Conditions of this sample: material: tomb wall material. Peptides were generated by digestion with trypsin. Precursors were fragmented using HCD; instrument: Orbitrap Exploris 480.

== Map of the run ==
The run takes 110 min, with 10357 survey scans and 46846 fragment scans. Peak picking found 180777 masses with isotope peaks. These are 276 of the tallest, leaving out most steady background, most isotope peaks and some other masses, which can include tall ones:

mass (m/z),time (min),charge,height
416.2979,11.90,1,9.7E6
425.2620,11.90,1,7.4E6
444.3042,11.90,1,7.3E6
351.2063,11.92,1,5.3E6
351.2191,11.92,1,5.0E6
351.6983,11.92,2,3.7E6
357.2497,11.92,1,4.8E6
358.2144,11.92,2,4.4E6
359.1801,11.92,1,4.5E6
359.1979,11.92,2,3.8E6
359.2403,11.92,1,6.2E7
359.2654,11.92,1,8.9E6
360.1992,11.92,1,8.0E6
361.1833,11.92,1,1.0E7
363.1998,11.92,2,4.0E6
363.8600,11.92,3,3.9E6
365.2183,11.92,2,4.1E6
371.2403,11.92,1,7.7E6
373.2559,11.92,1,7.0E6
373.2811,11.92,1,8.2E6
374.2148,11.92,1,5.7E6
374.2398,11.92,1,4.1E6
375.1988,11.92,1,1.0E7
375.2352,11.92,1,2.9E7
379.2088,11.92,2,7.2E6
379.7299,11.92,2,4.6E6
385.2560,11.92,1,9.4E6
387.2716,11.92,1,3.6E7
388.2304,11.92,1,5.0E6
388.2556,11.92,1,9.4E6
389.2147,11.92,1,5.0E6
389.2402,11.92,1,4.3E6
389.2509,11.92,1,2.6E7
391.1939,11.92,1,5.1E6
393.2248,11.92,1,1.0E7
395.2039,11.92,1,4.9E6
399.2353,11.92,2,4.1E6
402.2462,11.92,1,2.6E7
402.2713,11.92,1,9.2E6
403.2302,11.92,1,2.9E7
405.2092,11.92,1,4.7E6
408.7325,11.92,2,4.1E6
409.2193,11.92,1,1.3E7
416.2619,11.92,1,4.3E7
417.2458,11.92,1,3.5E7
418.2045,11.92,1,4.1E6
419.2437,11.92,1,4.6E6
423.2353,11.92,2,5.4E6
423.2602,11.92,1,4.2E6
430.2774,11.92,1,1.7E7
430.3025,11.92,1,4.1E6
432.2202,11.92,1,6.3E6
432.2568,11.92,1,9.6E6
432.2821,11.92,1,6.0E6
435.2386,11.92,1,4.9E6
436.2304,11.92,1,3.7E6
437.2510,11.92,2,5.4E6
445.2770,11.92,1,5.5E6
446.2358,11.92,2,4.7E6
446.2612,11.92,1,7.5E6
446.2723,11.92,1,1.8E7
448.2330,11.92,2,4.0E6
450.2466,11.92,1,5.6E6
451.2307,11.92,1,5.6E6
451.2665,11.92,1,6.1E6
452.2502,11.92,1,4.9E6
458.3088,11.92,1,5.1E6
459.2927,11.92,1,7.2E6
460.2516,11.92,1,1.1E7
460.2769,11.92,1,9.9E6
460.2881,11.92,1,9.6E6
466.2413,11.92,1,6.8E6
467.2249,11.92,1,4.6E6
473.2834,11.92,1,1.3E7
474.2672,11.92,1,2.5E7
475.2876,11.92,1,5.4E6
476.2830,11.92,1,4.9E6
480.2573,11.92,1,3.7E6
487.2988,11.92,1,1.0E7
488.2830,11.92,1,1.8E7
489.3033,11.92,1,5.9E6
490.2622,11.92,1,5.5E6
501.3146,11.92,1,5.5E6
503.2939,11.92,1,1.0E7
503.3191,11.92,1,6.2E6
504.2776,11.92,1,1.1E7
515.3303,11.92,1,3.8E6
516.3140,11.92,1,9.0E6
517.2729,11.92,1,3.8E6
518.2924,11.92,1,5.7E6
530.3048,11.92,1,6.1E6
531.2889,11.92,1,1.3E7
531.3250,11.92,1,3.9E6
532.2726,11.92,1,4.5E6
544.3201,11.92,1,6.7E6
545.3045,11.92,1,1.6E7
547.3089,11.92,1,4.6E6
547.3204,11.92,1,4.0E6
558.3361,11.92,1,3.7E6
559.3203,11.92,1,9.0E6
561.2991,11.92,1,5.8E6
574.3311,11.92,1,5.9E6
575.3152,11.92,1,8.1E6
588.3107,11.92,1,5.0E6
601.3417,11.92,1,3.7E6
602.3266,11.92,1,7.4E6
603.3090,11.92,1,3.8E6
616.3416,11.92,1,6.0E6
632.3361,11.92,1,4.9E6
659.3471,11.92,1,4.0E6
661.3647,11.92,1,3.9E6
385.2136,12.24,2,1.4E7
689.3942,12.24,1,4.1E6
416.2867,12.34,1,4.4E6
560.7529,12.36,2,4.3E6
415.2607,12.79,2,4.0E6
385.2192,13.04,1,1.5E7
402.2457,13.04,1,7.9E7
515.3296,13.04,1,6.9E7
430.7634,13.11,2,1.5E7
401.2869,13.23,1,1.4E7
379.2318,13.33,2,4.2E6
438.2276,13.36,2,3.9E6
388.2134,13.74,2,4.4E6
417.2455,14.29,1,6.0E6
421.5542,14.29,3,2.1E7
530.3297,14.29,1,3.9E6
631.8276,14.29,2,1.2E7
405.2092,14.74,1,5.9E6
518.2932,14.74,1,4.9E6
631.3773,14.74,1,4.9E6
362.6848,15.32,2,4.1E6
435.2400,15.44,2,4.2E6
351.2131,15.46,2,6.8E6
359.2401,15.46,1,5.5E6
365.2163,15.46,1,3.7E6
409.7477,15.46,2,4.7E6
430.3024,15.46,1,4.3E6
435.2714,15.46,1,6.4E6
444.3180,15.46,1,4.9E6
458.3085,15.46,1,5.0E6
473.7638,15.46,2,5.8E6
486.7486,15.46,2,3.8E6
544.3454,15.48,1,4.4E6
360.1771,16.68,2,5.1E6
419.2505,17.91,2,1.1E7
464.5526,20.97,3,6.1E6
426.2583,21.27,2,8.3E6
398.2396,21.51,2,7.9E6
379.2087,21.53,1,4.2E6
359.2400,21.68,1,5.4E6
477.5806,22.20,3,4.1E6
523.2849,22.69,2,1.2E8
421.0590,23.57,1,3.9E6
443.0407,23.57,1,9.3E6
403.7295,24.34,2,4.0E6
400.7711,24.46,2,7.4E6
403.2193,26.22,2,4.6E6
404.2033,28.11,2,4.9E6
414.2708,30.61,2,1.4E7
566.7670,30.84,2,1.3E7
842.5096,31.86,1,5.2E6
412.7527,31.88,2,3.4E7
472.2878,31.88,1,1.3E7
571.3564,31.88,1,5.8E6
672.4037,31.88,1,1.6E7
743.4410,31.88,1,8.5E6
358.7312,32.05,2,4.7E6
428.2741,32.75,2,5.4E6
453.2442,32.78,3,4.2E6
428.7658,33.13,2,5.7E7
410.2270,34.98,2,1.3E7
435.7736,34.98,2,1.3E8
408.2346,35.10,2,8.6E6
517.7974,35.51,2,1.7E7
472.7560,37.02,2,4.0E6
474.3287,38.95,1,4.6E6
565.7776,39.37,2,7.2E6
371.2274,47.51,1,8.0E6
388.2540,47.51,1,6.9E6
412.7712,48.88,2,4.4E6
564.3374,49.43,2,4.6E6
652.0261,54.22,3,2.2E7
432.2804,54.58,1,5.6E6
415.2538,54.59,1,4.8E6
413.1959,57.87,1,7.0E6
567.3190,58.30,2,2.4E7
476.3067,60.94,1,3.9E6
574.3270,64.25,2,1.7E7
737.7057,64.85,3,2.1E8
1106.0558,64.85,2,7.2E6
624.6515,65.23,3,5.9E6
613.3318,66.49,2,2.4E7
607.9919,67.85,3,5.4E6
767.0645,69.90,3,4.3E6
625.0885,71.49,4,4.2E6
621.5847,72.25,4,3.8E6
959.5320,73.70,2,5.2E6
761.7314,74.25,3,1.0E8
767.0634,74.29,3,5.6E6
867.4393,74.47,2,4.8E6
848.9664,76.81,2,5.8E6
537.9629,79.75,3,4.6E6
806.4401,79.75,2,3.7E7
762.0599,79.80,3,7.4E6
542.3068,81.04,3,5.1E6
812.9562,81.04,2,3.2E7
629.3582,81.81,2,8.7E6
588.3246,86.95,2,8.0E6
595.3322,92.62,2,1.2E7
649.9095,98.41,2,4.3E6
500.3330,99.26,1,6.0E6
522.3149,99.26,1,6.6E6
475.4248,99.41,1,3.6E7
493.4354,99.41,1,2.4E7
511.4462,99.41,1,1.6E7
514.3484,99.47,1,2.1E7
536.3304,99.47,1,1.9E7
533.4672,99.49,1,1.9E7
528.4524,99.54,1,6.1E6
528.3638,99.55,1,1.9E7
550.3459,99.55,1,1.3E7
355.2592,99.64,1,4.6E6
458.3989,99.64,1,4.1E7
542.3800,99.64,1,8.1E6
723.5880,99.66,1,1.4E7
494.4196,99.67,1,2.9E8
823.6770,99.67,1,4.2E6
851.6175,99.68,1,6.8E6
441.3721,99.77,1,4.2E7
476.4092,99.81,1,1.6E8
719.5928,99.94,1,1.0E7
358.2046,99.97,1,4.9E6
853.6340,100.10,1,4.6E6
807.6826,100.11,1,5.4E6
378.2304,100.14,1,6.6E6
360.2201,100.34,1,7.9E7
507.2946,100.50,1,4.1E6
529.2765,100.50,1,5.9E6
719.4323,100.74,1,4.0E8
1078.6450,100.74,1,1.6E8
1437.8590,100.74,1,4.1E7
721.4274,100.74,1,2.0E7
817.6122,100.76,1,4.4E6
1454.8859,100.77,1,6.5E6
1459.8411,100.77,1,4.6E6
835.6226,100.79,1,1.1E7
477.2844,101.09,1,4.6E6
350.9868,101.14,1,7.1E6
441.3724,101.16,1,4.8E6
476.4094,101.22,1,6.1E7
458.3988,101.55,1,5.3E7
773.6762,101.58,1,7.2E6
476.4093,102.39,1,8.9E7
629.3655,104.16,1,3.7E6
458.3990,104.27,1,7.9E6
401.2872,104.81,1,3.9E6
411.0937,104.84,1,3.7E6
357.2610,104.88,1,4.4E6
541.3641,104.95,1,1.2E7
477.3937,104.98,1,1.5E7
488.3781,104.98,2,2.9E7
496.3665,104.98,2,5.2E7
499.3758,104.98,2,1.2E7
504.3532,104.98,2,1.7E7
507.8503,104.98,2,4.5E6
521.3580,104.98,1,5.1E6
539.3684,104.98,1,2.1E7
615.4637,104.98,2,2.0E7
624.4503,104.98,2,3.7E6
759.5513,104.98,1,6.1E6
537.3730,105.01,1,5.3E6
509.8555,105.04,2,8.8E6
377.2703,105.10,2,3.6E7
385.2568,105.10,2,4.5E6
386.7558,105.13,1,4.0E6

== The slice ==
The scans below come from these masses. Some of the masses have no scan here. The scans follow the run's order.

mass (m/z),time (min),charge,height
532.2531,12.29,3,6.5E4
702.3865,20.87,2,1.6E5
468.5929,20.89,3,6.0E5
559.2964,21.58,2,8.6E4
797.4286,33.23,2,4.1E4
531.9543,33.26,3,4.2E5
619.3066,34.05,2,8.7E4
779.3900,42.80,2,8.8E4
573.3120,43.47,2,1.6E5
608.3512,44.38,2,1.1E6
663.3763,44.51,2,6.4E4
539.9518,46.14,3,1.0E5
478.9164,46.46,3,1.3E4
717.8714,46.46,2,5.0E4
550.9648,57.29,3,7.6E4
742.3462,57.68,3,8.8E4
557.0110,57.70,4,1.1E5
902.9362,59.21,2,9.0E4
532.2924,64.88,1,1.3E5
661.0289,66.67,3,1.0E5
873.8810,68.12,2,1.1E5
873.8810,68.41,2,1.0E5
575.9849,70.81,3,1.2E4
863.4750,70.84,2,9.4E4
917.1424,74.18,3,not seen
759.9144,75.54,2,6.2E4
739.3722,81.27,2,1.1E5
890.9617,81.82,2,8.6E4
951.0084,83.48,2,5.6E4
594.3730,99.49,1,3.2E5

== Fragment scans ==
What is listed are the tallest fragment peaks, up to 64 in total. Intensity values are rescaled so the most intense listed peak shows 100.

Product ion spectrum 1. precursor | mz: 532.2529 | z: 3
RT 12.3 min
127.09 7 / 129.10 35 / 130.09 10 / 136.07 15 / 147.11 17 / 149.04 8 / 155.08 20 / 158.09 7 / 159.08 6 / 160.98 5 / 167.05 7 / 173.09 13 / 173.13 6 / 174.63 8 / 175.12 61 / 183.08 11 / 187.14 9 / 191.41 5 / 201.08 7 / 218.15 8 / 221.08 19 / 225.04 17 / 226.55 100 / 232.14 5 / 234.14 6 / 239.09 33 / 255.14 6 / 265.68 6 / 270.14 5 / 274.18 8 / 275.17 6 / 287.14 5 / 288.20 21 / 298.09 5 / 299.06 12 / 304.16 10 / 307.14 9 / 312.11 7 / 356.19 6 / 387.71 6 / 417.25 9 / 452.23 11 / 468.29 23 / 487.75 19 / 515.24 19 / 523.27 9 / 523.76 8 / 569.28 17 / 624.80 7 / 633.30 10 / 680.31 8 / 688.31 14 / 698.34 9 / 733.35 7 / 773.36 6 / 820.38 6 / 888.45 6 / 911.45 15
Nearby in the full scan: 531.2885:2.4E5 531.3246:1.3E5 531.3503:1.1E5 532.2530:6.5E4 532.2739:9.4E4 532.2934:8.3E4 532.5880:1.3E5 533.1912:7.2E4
Marked peaks: 175.12 -> y1 +R, 265.68 -> y4(2+) +AKR, 387.71 -> y6(2+) +ED, 452.23 -> y7(2+) +E, 487.75 -> y8(2+) +A, 569.28 -> y9(2+) +Y, 633.30 -> y10(2+) +Q, 733.35 -> y12(2+) +AE, 201.08 -> b2 +EA, 158.09 -> y1-NH3, 624.80 -> y10-NH3(2+), 183.08 -> b2-H2O, 312.11 -> b3-H2O, 173.09 -> a2, 136.07 -> imm Y
Match: EAEQYAEEDAKRR (confidence 99%)

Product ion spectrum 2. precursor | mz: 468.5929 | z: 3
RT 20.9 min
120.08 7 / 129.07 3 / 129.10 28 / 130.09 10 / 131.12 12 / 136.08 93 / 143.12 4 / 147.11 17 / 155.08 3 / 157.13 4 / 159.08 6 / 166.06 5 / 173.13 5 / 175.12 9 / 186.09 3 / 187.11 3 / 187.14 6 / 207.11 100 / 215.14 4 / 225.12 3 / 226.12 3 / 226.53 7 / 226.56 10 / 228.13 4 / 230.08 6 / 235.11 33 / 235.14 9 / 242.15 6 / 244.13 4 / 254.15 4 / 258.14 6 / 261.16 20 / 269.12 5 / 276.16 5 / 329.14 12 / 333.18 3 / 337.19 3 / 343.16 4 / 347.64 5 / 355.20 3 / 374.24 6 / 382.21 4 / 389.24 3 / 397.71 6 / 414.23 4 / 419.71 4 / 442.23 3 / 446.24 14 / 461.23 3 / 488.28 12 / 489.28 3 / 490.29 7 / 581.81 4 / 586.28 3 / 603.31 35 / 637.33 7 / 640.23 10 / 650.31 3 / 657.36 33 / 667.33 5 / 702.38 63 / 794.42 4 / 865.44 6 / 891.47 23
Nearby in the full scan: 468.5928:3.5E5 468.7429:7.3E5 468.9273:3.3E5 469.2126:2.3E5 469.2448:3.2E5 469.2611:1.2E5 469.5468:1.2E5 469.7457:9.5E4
Marked peaks: 147.11 -> y1 +K, 276.16 -> y2 +E, 333.18 -> y3 +G, 461.23 -> y4 +Q, 657.36 -> y6 +PV, 794.42 -> y7 +H, 397.71 -> y7(2+), 891.47 -> y8 +P, 446.24 -> y8(2+), 581.81 -> y11(2+) +GTI, 242.15 -> b2 +IQ, 129.10 -> y1-H2O, 130.09 -> y1-NH3, 258.14 -> y2-H2O, 637.33 -> y12-NH3(2+), 225.12 -> b2-NH3, 382.21 -> b4-H2O
Match: IQGTIPHPVQGEK (confidence 99%)

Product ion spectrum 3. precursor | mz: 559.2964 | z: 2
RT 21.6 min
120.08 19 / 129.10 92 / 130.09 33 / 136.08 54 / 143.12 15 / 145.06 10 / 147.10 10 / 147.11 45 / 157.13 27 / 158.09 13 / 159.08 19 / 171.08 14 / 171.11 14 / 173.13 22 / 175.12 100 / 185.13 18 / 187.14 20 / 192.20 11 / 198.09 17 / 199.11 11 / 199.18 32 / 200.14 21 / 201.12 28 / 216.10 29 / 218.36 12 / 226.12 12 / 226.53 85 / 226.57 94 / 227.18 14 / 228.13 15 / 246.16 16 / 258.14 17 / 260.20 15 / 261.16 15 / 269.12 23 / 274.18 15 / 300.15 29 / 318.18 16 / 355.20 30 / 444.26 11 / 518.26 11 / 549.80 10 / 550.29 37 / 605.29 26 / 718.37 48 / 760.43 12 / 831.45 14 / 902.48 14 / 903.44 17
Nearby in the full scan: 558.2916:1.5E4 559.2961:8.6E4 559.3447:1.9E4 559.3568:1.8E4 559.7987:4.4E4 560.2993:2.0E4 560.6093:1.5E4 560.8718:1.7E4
Marked peaks: 147.11 -> y1 +K, 261.16 -> y2 +N, 318.18 -> y3 +G, 518.26 -> y5 +AE, 605.29 -> y6 +S, 718.37 -> y7 +L, 831.45 -> y8 +I, 902.48 -> y9 +A, 216.10 -> b2 +QS, 129.10 -> y1-H2O, 130.09 -> y1-NH3, 198.09 -> b2-H2O, 269.12 -> b3-H2O, 550.29 -> parent-H2O(2+)
Match: QSAILSAEGNK (confidence 99%)

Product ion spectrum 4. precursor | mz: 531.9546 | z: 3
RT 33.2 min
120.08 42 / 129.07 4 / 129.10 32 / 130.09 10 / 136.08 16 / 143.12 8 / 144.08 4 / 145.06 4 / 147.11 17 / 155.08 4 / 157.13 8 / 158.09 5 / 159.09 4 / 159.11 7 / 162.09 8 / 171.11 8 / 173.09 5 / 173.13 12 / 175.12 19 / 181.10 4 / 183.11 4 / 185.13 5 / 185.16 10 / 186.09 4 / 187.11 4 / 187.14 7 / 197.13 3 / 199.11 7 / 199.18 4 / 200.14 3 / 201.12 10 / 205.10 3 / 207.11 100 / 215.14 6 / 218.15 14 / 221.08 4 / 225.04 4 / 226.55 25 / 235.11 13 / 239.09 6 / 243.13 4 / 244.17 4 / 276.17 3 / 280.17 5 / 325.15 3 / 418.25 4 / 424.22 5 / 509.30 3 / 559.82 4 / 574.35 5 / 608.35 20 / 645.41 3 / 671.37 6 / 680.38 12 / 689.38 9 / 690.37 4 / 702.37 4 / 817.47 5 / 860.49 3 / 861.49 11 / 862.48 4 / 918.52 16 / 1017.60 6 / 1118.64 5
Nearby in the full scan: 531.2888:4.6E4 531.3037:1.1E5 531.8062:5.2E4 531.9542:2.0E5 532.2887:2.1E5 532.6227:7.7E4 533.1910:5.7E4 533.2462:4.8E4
Marked peaks: 147.11 -> y1 +K, 218.15 -> y2 +A, 159.11 -> y3(2+) +V, 574.35 -> y6 +GVT, 689.38 -> y7 +D, 817.47 -> y8 +K, 918.52 -> y9 +T, 1017.60 -> y10 +V, 509.30 -> y10(2+), 1118.64 -> y11 +T, 559.82 -> y11(2+), 608.35 -> y12(2+) +P, 680.38 -> y14(2+) +GS, 235.11 -> b2 +SF, 129.10 -> y1-H2O, 130.09 -> y1-NH3, 200.14 -> y2-H2O, 201.12 -> y2-NH3, 671.37 -> y7-H2O, 207.11 -> a2, 143.12 -> internal-VA-CO, 145.06 -> internal-GS, 171.11 -> internal-VA, 181.10 -> internal-PT-H2O, 199.11 -> internal-PT, 205.10 -> internal-FG, 120.08 -> imm F
Match: SFGSPTVTKDGVTVAK (confidence 99%)

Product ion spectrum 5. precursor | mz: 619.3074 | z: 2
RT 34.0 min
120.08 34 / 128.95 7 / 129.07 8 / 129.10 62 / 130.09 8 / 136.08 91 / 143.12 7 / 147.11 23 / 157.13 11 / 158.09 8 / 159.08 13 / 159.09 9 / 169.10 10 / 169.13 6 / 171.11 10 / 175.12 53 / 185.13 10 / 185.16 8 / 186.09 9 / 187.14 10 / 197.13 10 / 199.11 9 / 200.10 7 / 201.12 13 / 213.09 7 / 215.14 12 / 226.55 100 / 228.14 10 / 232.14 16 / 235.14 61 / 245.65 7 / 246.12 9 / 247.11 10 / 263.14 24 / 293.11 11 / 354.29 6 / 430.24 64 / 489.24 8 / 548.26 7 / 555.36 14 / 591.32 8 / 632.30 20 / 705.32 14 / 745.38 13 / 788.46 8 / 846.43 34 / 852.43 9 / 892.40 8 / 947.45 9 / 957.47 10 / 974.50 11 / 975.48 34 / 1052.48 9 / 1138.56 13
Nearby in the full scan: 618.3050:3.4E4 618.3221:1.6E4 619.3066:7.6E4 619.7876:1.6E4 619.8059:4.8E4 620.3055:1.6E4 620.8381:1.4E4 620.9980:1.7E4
Marked peaks: 175.12 -> y1 +R, 232.14 -> y2 +G, 430.24 -> y4 +PT, 745.38 -> y7 +VTD, 846.43 -> y8 +T, 975.48 -> y9 +E, 263.14 -> b2 +VY, 158.09 -> y1-NH3, 957.47 -> y9-H2O, 235.14 -> a2, 159.08 -> internal-TG, 171.11 -> internal-PT-CO, 199.11 -> internal-PT, 201.12 -> internal-TV, 213.09 -> internal-DP, 293.11 -> internal-YE, 136.08 -> imm Y
Match: VYETVTDPTGR (confidence 98%)

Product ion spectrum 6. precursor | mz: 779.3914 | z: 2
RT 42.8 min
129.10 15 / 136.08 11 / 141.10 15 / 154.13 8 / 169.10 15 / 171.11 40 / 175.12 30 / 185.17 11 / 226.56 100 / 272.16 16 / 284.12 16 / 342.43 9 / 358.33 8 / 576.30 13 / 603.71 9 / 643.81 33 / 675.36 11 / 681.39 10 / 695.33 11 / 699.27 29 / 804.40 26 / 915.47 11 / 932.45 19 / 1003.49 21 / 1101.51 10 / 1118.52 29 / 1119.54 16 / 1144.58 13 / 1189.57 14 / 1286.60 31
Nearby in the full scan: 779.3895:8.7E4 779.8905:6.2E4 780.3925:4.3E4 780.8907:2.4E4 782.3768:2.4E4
Marked peaks: 175.12 -> y1 +R, 576.30 -> y5, 675.36 -> y6 +V, 804.40 -> y7 +E, 932.45 -> y8 +Q, 1003.49 -> y9 +A, 1118.52 -> y10 +D, 1189.57 -> y11 +A, 1286.60 -> y12 +P, 643.81 -> y12(2+), 171.11 -> b2 +VA, 272.16 -> b3 +T, 1101.51 -> y10-NH3, 141.10 -> internal-PA-CO, 169.10 -> internal-PA, 284.12 -> internal-PAD
Match: VATPADAQEVC[Carbamidomethyl]GAIR (confidence 99%)

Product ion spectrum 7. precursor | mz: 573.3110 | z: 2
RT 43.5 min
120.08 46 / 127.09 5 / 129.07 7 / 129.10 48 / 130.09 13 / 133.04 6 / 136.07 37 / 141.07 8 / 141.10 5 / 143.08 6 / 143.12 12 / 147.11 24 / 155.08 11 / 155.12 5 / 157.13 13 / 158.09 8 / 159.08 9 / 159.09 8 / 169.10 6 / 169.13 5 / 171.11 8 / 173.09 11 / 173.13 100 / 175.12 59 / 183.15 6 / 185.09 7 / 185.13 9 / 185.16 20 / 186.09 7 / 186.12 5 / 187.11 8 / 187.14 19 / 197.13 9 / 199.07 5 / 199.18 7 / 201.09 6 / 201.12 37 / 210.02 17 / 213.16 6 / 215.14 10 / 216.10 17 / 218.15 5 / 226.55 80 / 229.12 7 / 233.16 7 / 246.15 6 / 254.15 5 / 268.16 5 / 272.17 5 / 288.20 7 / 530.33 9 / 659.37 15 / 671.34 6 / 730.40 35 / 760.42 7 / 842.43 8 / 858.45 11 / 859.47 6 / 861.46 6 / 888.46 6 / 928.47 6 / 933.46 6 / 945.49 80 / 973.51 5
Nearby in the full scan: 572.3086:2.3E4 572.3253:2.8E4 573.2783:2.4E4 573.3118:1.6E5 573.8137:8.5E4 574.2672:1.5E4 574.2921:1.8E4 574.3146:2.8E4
Marked peaks: 175.12 -> y1 +R, 288.20 -> y2 +L, 530.33 -> y4 +EI, 659.37 -> y5 +E, 229.12 -> b2 +LD, 158.09 -> y1-NH3, 201.12 -> a2
Match: LDGISEEILR at M+1 (confidence 75%) / anything else (confidence 25%)

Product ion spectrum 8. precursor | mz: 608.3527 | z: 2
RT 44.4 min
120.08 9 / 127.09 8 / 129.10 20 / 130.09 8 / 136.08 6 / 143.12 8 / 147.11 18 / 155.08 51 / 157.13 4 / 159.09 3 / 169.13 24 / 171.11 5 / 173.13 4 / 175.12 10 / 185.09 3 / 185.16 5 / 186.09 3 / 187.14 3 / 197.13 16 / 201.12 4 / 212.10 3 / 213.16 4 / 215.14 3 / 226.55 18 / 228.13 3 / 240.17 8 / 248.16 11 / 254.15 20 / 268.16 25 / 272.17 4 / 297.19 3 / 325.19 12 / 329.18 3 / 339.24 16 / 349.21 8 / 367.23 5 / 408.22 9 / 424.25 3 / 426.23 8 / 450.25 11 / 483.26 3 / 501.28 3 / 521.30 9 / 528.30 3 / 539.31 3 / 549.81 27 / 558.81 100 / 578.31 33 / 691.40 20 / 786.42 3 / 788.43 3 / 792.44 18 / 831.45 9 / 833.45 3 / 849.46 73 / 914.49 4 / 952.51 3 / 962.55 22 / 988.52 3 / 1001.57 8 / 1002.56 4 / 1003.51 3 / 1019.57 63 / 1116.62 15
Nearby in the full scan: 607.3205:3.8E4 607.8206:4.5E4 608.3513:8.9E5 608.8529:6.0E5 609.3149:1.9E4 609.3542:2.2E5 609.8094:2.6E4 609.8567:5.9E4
Marked peaks: 147.11 -> y1 +K, 248.16 -> y2 +T, 349.21 -> y3 +T, 450.25 -> y4 +T, 578.31 -> y6 +GA, 691.40 -> y7 +I, 792.44 -> y8 +T, 849.46 -> y9 +G, 962.55 -> y10 +L, 1019.57 -> y11 +G, 1116.62 -> y12 +P, 558.81 -> y12(2+), 197.13 -> b2 +VP, 254.15 -> b3 +G, 367.23 -> b4 +L, 424.25 -> b5 +G, 129.10 -> y1-H2O, 130.09 -> y1-NH3, 831.45 -> y9-H2O, 501.28 -> y11-H2O(2+), 549.81 -> y12-H2O(2+), 169.13 -> a2, 339.24 -> a4, 127.09 -> internal-PG-CO, 143.12 -> internal-GL-CO, 155.08 -> internal-PG, 171.11 -> internal-GL, 187.14 -> internal-TI-CO, 215.14 -> internal-TI, 228.13 -> internal-GLG, 268.16 -> internal-PGL, 325.19 -> internal-PGLG, 329.18 -> internal-GLGT, 539.31 -> internal-PGLGTI
Match: VPGLGTIGATTTK (confidence 99%)

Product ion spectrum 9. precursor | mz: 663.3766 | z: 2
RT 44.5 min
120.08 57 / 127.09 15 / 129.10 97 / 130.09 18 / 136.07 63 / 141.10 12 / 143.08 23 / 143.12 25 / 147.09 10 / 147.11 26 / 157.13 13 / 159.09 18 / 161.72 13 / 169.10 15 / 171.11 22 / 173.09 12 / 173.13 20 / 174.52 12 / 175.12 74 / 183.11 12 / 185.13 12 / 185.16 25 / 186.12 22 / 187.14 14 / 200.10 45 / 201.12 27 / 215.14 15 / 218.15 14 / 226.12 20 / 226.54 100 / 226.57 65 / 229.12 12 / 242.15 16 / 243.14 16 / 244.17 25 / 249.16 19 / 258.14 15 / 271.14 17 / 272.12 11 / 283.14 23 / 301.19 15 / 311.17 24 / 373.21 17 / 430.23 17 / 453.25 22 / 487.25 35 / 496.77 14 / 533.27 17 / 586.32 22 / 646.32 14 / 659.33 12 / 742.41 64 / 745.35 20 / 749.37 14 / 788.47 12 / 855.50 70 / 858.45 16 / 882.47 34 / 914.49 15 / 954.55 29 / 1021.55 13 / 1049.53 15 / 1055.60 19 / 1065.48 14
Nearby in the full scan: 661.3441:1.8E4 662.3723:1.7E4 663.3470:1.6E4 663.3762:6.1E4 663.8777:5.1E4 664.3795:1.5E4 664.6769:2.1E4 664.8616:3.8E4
Marked peaks: 147.11 -> y1 +K, 373.21 -> y3 +PE, 430.23 -> y4 +G, 487.25 -> y5 +G, 586.32 -> y6 +V, 742.41 -> y8 +GV, 855.50 -> y9 +I, 954.55 -> y10 +V, 1055.60 -> y11 +T, 143.08 -> b2 +AA, 200.10 -> b3 +G, 271.14 -> b4 +A, 129.10 -> y1-H2O, 130.09 -> y1-NH3, 258.14 -> y2-H2O, 453.25 -> b6-H2O, 311.17 -> internal-VGGP
Match: AAGATVIGVVGGPEK (confidence 99%)

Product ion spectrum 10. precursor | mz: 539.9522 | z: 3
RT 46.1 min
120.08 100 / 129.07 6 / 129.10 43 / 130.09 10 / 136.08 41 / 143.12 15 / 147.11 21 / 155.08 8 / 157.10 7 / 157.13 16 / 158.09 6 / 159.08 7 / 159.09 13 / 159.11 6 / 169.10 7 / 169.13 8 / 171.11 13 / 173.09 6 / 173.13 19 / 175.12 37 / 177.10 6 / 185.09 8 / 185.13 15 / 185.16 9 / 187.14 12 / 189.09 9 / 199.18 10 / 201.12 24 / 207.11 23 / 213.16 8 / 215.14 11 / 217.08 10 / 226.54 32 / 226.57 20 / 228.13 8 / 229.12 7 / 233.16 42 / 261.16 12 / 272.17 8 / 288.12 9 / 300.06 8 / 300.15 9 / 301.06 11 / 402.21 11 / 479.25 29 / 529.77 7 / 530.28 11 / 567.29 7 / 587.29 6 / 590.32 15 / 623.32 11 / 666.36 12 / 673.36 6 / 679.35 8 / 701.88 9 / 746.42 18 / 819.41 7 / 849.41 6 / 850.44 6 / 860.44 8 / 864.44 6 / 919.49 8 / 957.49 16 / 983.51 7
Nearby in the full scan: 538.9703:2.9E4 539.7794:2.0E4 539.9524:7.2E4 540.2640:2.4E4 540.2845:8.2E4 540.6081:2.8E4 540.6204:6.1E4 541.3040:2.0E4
Marked peaks: 175.12 -> y1 +R, 567.29 -> y4 +QYT, 666.36 -> y5 +V, 402.21 -> y6(2+) +H, 860.44 -> y7 +G, 957.49 -> y8 +P, 479.25 -> y8(2+), 529.77 -> y9(2+) +T, 587.29 -> y10(2+) +D, 679.35 -> y12(2+) +IA, 261.16 -> b2 +FI, 158.09 -> y1-NH3, 233.16 -> a2, 288.12 -> internal-ADT, 300.15 -> internal-IAD, 120.08 -> imm F, 136.08 -> imm Y
Match: FIIADTPGHVQYTR (confidence 98%)

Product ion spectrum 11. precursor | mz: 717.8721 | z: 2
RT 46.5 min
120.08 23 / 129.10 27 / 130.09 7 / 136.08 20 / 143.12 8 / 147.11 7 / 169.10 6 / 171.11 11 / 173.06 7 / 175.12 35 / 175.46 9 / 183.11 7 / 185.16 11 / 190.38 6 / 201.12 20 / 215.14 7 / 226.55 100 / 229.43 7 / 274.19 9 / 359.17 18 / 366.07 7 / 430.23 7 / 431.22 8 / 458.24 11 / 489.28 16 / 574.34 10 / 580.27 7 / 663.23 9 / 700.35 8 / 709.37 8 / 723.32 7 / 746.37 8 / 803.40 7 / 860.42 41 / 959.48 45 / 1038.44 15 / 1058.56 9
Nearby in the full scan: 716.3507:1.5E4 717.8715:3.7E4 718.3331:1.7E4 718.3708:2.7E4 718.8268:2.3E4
Marked peaks: 175.12 -> y1 +R, 274.19 -> y2 +V, 574.34 -> y6, 803.40 -> y9 +GGD, 860.42 -> y10 +G, 959.48 -> y11 +V, 1058.56 -> y12 +V, 746.37 -> b9, 359.17 -> b4-H2O, 458.24 -> b5-H2O, 120.08 -> imm F
Match: GAFTVVGGGDSAAAVR (confidence 99%)

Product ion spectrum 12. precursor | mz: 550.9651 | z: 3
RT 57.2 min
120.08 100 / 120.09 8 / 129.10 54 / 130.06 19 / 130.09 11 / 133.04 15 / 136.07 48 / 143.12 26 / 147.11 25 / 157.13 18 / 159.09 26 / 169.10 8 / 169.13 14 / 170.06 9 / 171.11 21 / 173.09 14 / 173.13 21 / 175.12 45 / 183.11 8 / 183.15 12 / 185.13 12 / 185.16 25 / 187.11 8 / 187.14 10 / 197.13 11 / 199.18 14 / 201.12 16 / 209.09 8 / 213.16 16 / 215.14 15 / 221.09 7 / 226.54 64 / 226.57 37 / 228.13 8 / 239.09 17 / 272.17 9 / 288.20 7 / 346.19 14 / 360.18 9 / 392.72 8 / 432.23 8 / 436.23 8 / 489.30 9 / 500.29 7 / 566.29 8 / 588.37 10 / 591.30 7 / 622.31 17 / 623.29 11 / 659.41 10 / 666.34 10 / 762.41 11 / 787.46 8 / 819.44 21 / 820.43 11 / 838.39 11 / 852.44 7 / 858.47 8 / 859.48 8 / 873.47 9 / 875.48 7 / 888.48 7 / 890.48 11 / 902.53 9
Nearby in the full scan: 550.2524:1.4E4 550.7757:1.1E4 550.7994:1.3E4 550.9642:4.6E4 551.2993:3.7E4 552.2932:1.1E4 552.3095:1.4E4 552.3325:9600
Marked peaks: 147.11 -> y1 +K, 489.30 -> y5, 588.37 -> y6 +V, 659.41 -> y7 +A, 819.44 -> y8 +C[Carbamidomethyl], 171.11 -> b2 +VA, 436.23 -> b4 +HQ, 622.31 -> b5 +W, 360.18 -> b6(2+) +P, 129.10 -> y1-H2O, 130.09 -> y1-NH3, 143.12 -> a2, 133.04 -> imm C(cam), 159.09 -> imm W
Match: VAHQWPIC[Carbamidomethyl]AVGATLK (confidence 99%)

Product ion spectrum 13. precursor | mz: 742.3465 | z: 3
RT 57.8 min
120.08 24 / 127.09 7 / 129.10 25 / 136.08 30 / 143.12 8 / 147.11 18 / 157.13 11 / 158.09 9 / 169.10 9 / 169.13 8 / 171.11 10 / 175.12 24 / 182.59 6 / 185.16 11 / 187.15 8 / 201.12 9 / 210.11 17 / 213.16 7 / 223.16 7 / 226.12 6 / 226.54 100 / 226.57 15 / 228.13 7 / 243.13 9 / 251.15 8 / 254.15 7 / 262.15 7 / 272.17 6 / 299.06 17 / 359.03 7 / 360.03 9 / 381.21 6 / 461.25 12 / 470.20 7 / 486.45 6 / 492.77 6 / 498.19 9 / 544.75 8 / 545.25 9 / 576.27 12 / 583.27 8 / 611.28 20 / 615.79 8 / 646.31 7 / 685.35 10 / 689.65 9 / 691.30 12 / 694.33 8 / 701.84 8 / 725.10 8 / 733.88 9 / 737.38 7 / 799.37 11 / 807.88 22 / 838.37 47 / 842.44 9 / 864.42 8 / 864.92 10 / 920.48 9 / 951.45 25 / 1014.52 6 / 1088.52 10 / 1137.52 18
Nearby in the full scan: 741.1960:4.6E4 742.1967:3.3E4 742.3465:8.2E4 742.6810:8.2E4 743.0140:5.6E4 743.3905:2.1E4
Marked peaks: 175.12 -> y1 +R, 262.15 -> y2 +S, 461.25 -> y4 +AQ, 576.27 -> y5 +D, 691.30 -> y6 +D, 838.37 -> y7 +F, 951.45 -> y8 +L, 1088.52 -> y9 +H, 544.75 -> y9(2+), 701.84 -> y12(2+) +TVN, 807.88 -> y14(2+) +PD, 864.42 -> y15(2+) +L, 689.65 -> y18(3+) +SDH, 498.19 -> b5, 611.28 -> b6 +L, 1137.52 -> b11, 694.33 -> b13(2+) +HL, 158.09 -> y1-NH3, 799.37 -> y14-NH3(2+), 470.20 -> a5, 120.08 -> imm F, 545.25 -> y9(2+) isotope, 864.92 -> y15(2+) isotope
Match: GTSDHLPDTVNHLFDDAQSR (confidence 99%)

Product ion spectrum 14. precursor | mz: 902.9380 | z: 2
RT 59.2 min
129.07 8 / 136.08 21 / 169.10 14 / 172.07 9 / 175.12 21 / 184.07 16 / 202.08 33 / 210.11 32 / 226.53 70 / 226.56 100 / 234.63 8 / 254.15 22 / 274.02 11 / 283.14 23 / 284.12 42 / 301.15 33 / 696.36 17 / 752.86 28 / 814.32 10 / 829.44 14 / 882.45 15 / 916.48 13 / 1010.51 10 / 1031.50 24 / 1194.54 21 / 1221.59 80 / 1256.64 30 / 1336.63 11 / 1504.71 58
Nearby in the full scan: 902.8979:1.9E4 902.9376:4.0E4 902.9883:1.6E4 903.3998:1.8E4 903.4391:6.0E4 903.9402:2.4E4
Marked peaks: 175.12 -> y1 +R, 696.36 -> y6, 882.45 -> y7 +W, 1010.51 -> y9 +GA, 1221.59 -> y11 +PN, 1336.63 -> y12 +D, 1504.71 -> y14 +PA, 752.86 -> y14(2+), 202.08 -> b2 +NS, 301.15 -> b3 +V, 184.07 -> b2-H2O, 283.14 -> b3-H2O, 284.12 -> b3-NH3, 129.07 -> internal-GA, 169.10 -> internal-PA, 172.07 -> internal-NG, 136.08 -> imm Y
Match: NSVPADPNGAWYTSGIR (confidence 99%)

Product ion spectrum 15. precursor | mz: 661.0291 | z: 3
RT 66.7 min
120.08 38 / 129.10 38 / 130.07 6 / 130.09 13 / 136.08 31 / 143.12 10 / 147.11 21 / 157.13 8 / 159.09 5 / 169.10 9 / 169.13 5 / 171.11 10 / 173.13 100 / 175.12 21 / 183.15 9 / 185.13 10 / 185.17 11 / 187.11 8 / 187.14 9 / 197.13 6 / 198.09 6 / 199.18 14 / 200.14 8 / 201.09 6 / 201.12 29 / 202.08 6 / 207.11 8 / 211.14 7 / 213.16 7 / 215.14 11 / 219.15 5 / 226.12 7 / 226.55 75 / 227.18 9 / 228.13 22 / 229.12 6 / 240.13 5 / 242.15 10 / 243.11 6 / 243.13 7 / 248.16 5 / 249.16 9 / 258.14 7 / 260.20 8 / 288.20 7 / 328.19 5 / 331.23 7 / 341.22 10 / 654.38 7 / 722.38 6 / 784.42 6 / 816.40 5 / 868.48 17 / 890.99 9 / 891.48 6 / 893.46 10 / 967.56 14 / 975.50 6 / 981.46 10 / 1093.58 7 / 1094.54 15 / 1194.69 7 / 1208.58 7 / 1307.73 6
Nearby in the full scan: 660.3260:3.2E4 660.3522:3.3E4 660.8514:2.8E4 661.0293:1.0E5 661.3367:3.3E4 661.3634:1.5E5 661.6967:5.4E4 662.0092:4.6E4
Marked peaks: 147.11 -> y1 +K, 260.20 -> y2 +L, 331.23 -> y3 +A, 868.48 -> y8, 967.56 -> y9 +V, 1194.69 -> y11 +NI, 654.38 -> y12(2+) +I, 201.12 -> b2 +SL, 258.14 -> b3 +G, 129.10 -> y1-H2O, 130.09 -> y1-NH3, 240.13 -> b3-H2O, 173.13 -> a2, 341.22 -> internal-INI
Match: SLGSSNQINIVHATVEALK (confidence 99%)

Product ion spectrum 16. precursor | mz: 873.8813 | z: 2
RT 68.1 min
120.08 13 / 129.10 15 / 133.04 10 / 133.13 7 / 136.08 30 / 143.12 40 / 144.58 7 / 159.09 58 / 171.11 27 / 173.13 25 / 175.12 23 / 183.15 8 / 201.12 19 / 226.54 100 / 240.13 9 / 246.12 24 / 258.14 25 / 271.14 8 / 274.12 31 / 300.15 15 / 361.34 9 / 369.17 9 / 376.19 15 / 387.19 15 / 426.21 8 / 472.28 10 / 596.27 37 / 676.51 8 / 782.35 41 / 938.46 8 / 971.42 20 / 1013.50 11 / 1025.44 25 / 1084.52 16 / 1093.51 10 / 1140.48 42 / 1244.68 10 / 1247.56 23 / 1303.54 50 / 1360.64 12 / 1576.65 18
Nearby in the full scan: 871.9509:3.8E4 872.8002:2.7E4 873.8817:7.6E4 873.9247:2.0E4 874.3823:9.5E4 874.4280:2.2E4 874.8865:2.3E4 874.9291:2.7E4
Marked peaks: 175.12 -> y1 +R, 376.19 -> y3 +SN, 782.35 -> y6 +WGY, 1025.44 -> y8 +NE, 1140.48 -> y9 +D, 1303.54 -> y10 +Y, 1576.65 -> y12 +SW, 171.11 -> b2 +VA, 258.14 -> b3 +S, 240.13 -> b3-H2O, 426.21 -> b4-H2O, 143.12 -> a2, 246.12 -> internal-SW-CO, 274.12 -> internal-SW, 136.08 -> imm Y, 159.09 -> imm W
Match: VASWYDNEWGYSNR (confidence 99%)

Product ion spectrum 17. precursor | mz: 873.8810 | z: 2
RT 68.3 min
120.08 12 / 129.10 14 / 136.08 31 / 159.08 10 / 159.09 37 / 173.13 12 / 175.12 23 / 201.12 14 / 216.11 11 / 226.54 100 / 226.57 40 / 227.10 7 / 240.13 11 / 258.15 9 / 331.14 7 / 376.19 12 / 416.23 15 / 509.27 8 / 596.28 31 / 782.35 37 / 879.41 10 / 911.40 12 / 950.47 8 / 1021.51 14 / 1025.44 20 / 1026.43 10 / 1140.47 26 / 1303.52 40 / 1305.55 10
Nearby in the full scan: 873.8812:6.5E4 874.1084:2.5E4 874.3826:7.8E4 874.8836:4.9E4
The same precursor as scan 16 and at about the same time. Recurring here: scan 16's b3, y1, y3, y6, y8, y9 and y10.
Marked peaks: 175.12 -> y1 +R, 376.19 -> y3 +SN, 596.28 -> y5 +GY, 782.35 -> y6 +W, 911.40 -> y7 +E, 1025.44 -> y8 +N, 1140.47 -> y9 +D, 1303.52 -> y10 +Y, 258.15 -> b3 +VAS, 240.13 -> b3-H2O, 159.08 -> internal-AS, 136.08 -> imm Y, 159.09 -> imm W
Match: VASWYDNEWGYSNR (confidence 99%)

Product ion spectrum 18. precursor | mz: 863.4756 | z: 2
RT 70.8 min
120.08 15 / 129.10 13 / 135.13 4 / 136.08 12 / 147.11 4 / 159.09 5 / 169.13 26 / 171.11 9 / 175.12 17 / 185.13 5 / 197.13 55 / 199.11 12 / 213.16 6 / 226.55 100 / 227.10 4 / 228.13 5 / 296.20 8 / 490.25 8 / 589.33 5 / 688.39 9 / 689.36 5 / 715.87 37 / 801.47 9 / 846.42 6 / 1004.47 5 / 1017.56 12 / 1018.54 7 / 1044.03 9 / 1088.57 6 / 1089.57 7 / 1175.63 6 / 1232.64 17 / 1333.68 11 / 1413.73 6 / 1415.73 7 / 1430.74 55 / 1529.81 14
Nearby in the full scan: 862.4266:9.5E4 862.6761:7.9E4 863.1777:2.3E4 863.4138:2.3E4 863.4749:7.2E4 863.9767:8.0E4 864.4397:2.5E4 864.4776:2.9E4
Marked peaks: 175.12 -> y1 +R, 688.39 -> y6, 801.47 -> y7 +L, 1017.56 -> y9 +TD, 1088.57 -> y10 +A, 1175.63 -> y11 +S, 1232.64 -> y12 +G, 1333.68 -> y13 +T, 1430.74 -> y14 +P, 715.87 -> y14(2+), 1529.81 -> y15 +V, 197.13 -> b2 +VP, 296.20 -> b3 +V, 1413.73 -> y14-NH3, 169.13 -> a2, 171.11 -> internal-PT-CO, 185.13 -> internal-LA, 199.11 -> internal-PT, 1089.57 -> y10 isotope
Match: VPVPTGSATDLTVQ[Deamidated]LAR (confidence 90%)

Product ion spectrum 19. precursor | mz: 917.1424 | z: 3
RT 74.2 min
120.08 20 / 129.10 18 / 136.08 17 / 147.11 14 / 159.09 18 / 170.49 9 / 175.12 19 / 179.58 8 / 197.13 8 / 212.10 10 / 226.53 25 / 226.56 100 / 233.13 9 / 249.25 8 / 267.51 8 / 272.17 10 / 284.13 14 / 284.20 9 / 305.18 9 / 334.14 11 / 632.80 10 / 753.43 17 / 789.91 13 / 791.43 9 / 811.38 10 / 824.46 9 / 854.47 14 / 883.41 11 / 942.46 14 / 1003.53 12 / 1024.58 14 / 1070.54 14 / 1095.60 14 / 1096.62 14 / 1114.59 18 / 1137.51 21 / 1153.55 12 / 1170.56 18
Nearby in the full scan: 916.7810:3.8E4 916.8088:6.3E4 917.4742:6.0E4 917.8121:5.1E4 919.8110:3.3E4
Marked peaks: 147.11 -> y1 +K, 305.18 -> y3 +TG, 753.43 -> y7, 854.47 -> y8 +T, 1024.58 -> y10 +GI, 1095.60 -> y11 +A, 789.91 -> y16(2+), 1170.56 -> b11, 129.10 -> y1-H2O, 197.13 -> b2-CH4SO, 1153.55 -> b11-NH3, 233.13 -> a2, 284.13 -> internal-PGE, 284.20 -> internal-GII
Match: M[Oxidation]IGPNC[Carbamidomethyl]PGIITPGESLAGITPHTITGK at M+1 (confidence 70%) / MIGPNC[Carbamidomethyl]P[Oxidation]GIITPGESLAGITPHTITGK at M+1 (confidence 15%) / anything else (confidence 15%)
The fragments leave the site open.

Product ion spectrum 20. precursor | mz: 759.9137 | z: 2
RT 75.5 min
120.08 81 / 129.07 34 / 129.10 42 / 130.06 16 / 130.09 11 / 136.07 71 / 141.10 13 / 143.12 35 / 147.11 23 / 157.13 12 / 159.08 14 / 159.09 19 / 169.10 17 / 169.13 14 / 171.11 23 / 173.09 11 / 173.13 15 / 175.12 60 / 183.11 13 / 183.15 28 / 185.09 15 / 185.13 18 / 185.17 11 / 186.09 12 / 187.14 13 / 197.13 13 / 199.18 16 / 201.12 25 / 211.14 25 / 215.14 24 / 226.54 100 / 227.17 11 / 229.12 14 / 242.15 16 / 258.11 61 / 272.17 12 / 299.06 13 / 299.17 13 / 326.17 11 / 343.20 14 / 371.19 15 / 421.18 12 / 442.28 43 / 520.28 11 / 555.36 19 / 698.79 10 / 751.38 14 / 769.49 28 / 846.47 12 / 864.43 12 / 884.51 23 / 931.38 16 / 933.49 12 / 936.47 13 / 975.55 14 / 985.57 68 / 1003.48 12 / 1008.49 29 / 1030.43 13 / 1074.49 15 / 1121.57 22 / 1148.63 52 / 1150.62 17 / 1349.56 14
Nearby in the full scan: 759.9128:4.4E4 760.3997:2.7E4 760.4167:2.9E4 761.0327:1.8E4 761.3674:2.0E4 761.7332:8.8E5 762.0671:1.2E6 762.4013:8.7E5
Marked peaks: 175.12 -> y1 +R, 442.28 -> y4 +PAV, 555.36 -> y5 +L, 769.49 -> y7 +TL, 884.51 -> y8 +D, 985.57 -> y9 +T, 1148.63 -> y10 +Y, 129.07 -> b2 +GA, 258.11 -> b3 +E, 371.19 -> b4 +L, 136.07 -> imm Y
Match: GAELYTDTLLPAVR (confidence 99%)

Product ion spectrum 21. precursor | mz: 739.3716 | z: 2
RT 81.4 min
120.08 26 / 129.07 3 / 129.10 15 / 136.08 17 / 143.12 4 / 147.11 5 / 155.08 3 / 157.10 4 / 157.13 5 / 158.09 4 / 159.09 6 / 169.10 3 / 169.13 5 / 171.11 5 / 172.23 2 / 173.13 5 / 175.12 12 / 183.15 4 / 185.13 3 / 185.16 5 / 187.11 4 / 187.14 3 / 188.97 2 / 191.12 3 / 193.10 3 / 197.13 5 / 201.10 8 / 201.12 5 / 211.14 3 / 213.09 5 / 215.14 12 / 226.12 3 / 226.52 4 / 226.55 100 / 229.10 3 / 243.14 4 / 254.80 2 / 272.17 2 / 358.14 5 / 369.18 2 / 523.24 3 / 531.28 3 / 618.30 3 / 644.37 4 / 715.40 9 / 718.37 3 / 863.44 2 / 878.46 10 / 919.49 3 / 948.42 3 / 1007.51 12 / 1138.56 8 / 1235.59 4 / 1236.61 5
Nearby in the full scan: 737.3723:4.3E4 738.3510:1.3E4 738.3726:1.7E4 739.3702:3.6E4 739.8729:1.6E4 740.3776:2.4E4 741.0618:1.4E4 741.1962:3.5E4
Marked peaks: 175.12 -> y1 +R, 531.28 -> y4 +ELN, 644.37 -> y5 +L, 715.40 -> y6 +A, 878.46 -> y7 +Y, 1007.51 -> y8 +E, 1235.59 -> y10 +PM, 618.30 -> y10(2+), 243.14 -> b2 +EL, 158.09 -> y1-NH3, 215.14 -> a2, 358.14 -> internal-PME, 136.08 -> imm Y
Match: ELPMEYALELNR (confidence 99%)

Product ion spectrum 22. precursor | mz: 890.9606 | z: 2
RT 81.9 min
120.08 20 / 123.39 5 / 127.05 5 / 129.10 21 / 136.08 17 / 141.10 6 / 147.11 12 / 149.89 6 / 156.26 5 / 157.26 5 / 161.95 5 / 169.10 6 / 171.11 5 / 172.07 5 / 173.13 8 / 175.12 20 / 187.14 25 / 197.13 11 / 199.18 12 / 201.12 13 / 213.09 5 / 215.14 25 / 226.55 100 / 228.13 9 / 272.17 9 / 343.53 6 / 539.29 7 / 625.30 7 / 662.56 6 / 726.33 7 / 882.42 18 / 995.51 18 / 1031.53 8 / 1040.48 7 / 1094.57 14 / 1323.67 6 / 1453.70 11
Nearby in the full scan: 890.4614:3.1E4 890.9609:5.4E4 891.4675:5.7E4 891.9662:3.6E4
Marked peaks: 147.11 -> y1 +K, 726.33 -> y6, 882.42 -> y8 +GV, 995.51 -> y9 +L, 1094.57 -> y10 +V, 1453.70 -> y13 +NNM, 215.14 -> b2 +TL, 129.10 -> y1-H2O, 197.13 -> b2-H2O, 539.29 -> b5-NH3, 187.14 -> a2, 136.08 -> imm Y
Match: TLINNMVLGVTEGYEK (confidence 99%)

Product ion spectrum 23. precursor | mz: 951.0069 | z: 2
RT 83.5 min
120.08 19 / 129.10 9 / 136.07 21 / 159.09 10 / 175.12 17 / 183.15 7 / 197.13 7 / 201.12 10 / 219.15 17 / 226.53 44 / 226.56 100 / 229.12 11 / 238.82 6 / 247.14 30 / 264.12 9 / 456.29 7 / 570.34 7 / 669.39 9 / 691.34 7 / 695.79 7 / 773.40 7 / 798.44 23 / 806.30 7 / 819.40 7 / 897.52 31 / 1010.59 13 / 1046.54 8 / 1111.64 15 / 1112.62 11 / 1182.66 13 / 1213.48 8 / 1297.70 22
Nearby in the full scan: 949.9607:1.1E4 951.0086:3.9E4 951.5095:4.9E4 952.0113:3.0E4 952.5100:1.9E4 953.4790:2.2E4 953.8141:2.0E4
Marked peaks: 175.12 -> y1 +R, 456.29 -> y4 +PLA, 570.34 -> y5 +N, 669.39 -> y6 +V, 798.44 -> y7 +E, 897.52 -> y8 +V, 1010.59 -> y9 +L, 1111.64 -> y10 +T, 1182.66 -> y11 +A, 1297.70 -> y12 +D, 247.14 -> b2 +VF, 219.15 -> a2, 201.12 -> internal-VE-CO, 229.12 -> internal-VE, 120.08 -> imm F
Match: VFVEEDATLVEVNPLAR (confidence 99%)

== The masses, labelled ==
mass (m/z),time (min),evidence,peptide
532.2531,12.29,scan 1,EAEQYAEEDAKRR
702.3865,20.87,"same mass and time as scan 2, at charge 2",IQGTIPHPVQGEK
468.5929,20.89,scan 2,IQGTIPHPVQGEK
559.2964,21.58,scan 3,QSAILSAEGNK
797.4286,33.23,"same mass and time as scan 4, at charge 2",SFGSPTVTKDGVTVAK
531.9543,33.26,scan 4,SFGSPTVTKDGVTVAK
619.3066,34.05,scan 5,VYETVTDPTGR
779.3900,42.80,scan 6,VATPADAQEVC[Carbamidomethyl]GAIR
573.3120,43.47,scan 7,LDGISEEILR at M+1 (uncertain)
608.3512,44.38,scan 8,VPGLGTIGATTTK
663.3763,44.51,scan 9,AAGATVIGVVGGPEK
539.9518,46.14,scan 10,FIIADTPGHVQYTR
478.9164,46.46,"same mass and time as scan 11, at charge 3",GAFTVVGGGDSAAAVR
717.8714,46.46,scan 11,GAFTVVGGGDSAAAVR
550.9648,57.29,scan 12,VAHQWPIC[Carbamidomethyl]AVGATLK
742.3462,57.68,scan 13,GTSDHLPDTVNHLFDDAQSR
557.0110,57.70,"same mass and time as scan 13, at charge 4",GTSDHLPDTVNHLFDDAQSR
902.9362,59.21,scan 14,NSVPADPNGAWYTSGIR
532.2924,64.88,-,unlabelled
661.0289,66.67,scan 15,SLGSSNQINIVHATVEALK
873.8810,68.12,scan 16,VASWYDNEWGYSNR
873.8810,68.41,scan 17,VASWYDNEWGYSNR
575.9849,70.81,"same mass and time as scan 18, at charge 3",VPVPTGSATDLTVQ[Deamidated]LAR
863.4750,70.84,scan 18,VPVPTGSATDLTVQ[Deamidated]LAR
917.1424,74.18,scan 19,M[Oxidation]IGPNC[Carbamidomethyl]PGIITPGESLAGITPHTITGK at M+1 (site uncertain)
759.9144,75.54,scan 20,GAELYTDTLLPAVR
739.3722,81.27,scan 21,ELPMEYALELNR
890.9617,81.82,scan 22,TLINNMVLGVTEGYEK
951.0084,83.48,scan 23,VFVEEDATLVEVNPLAR
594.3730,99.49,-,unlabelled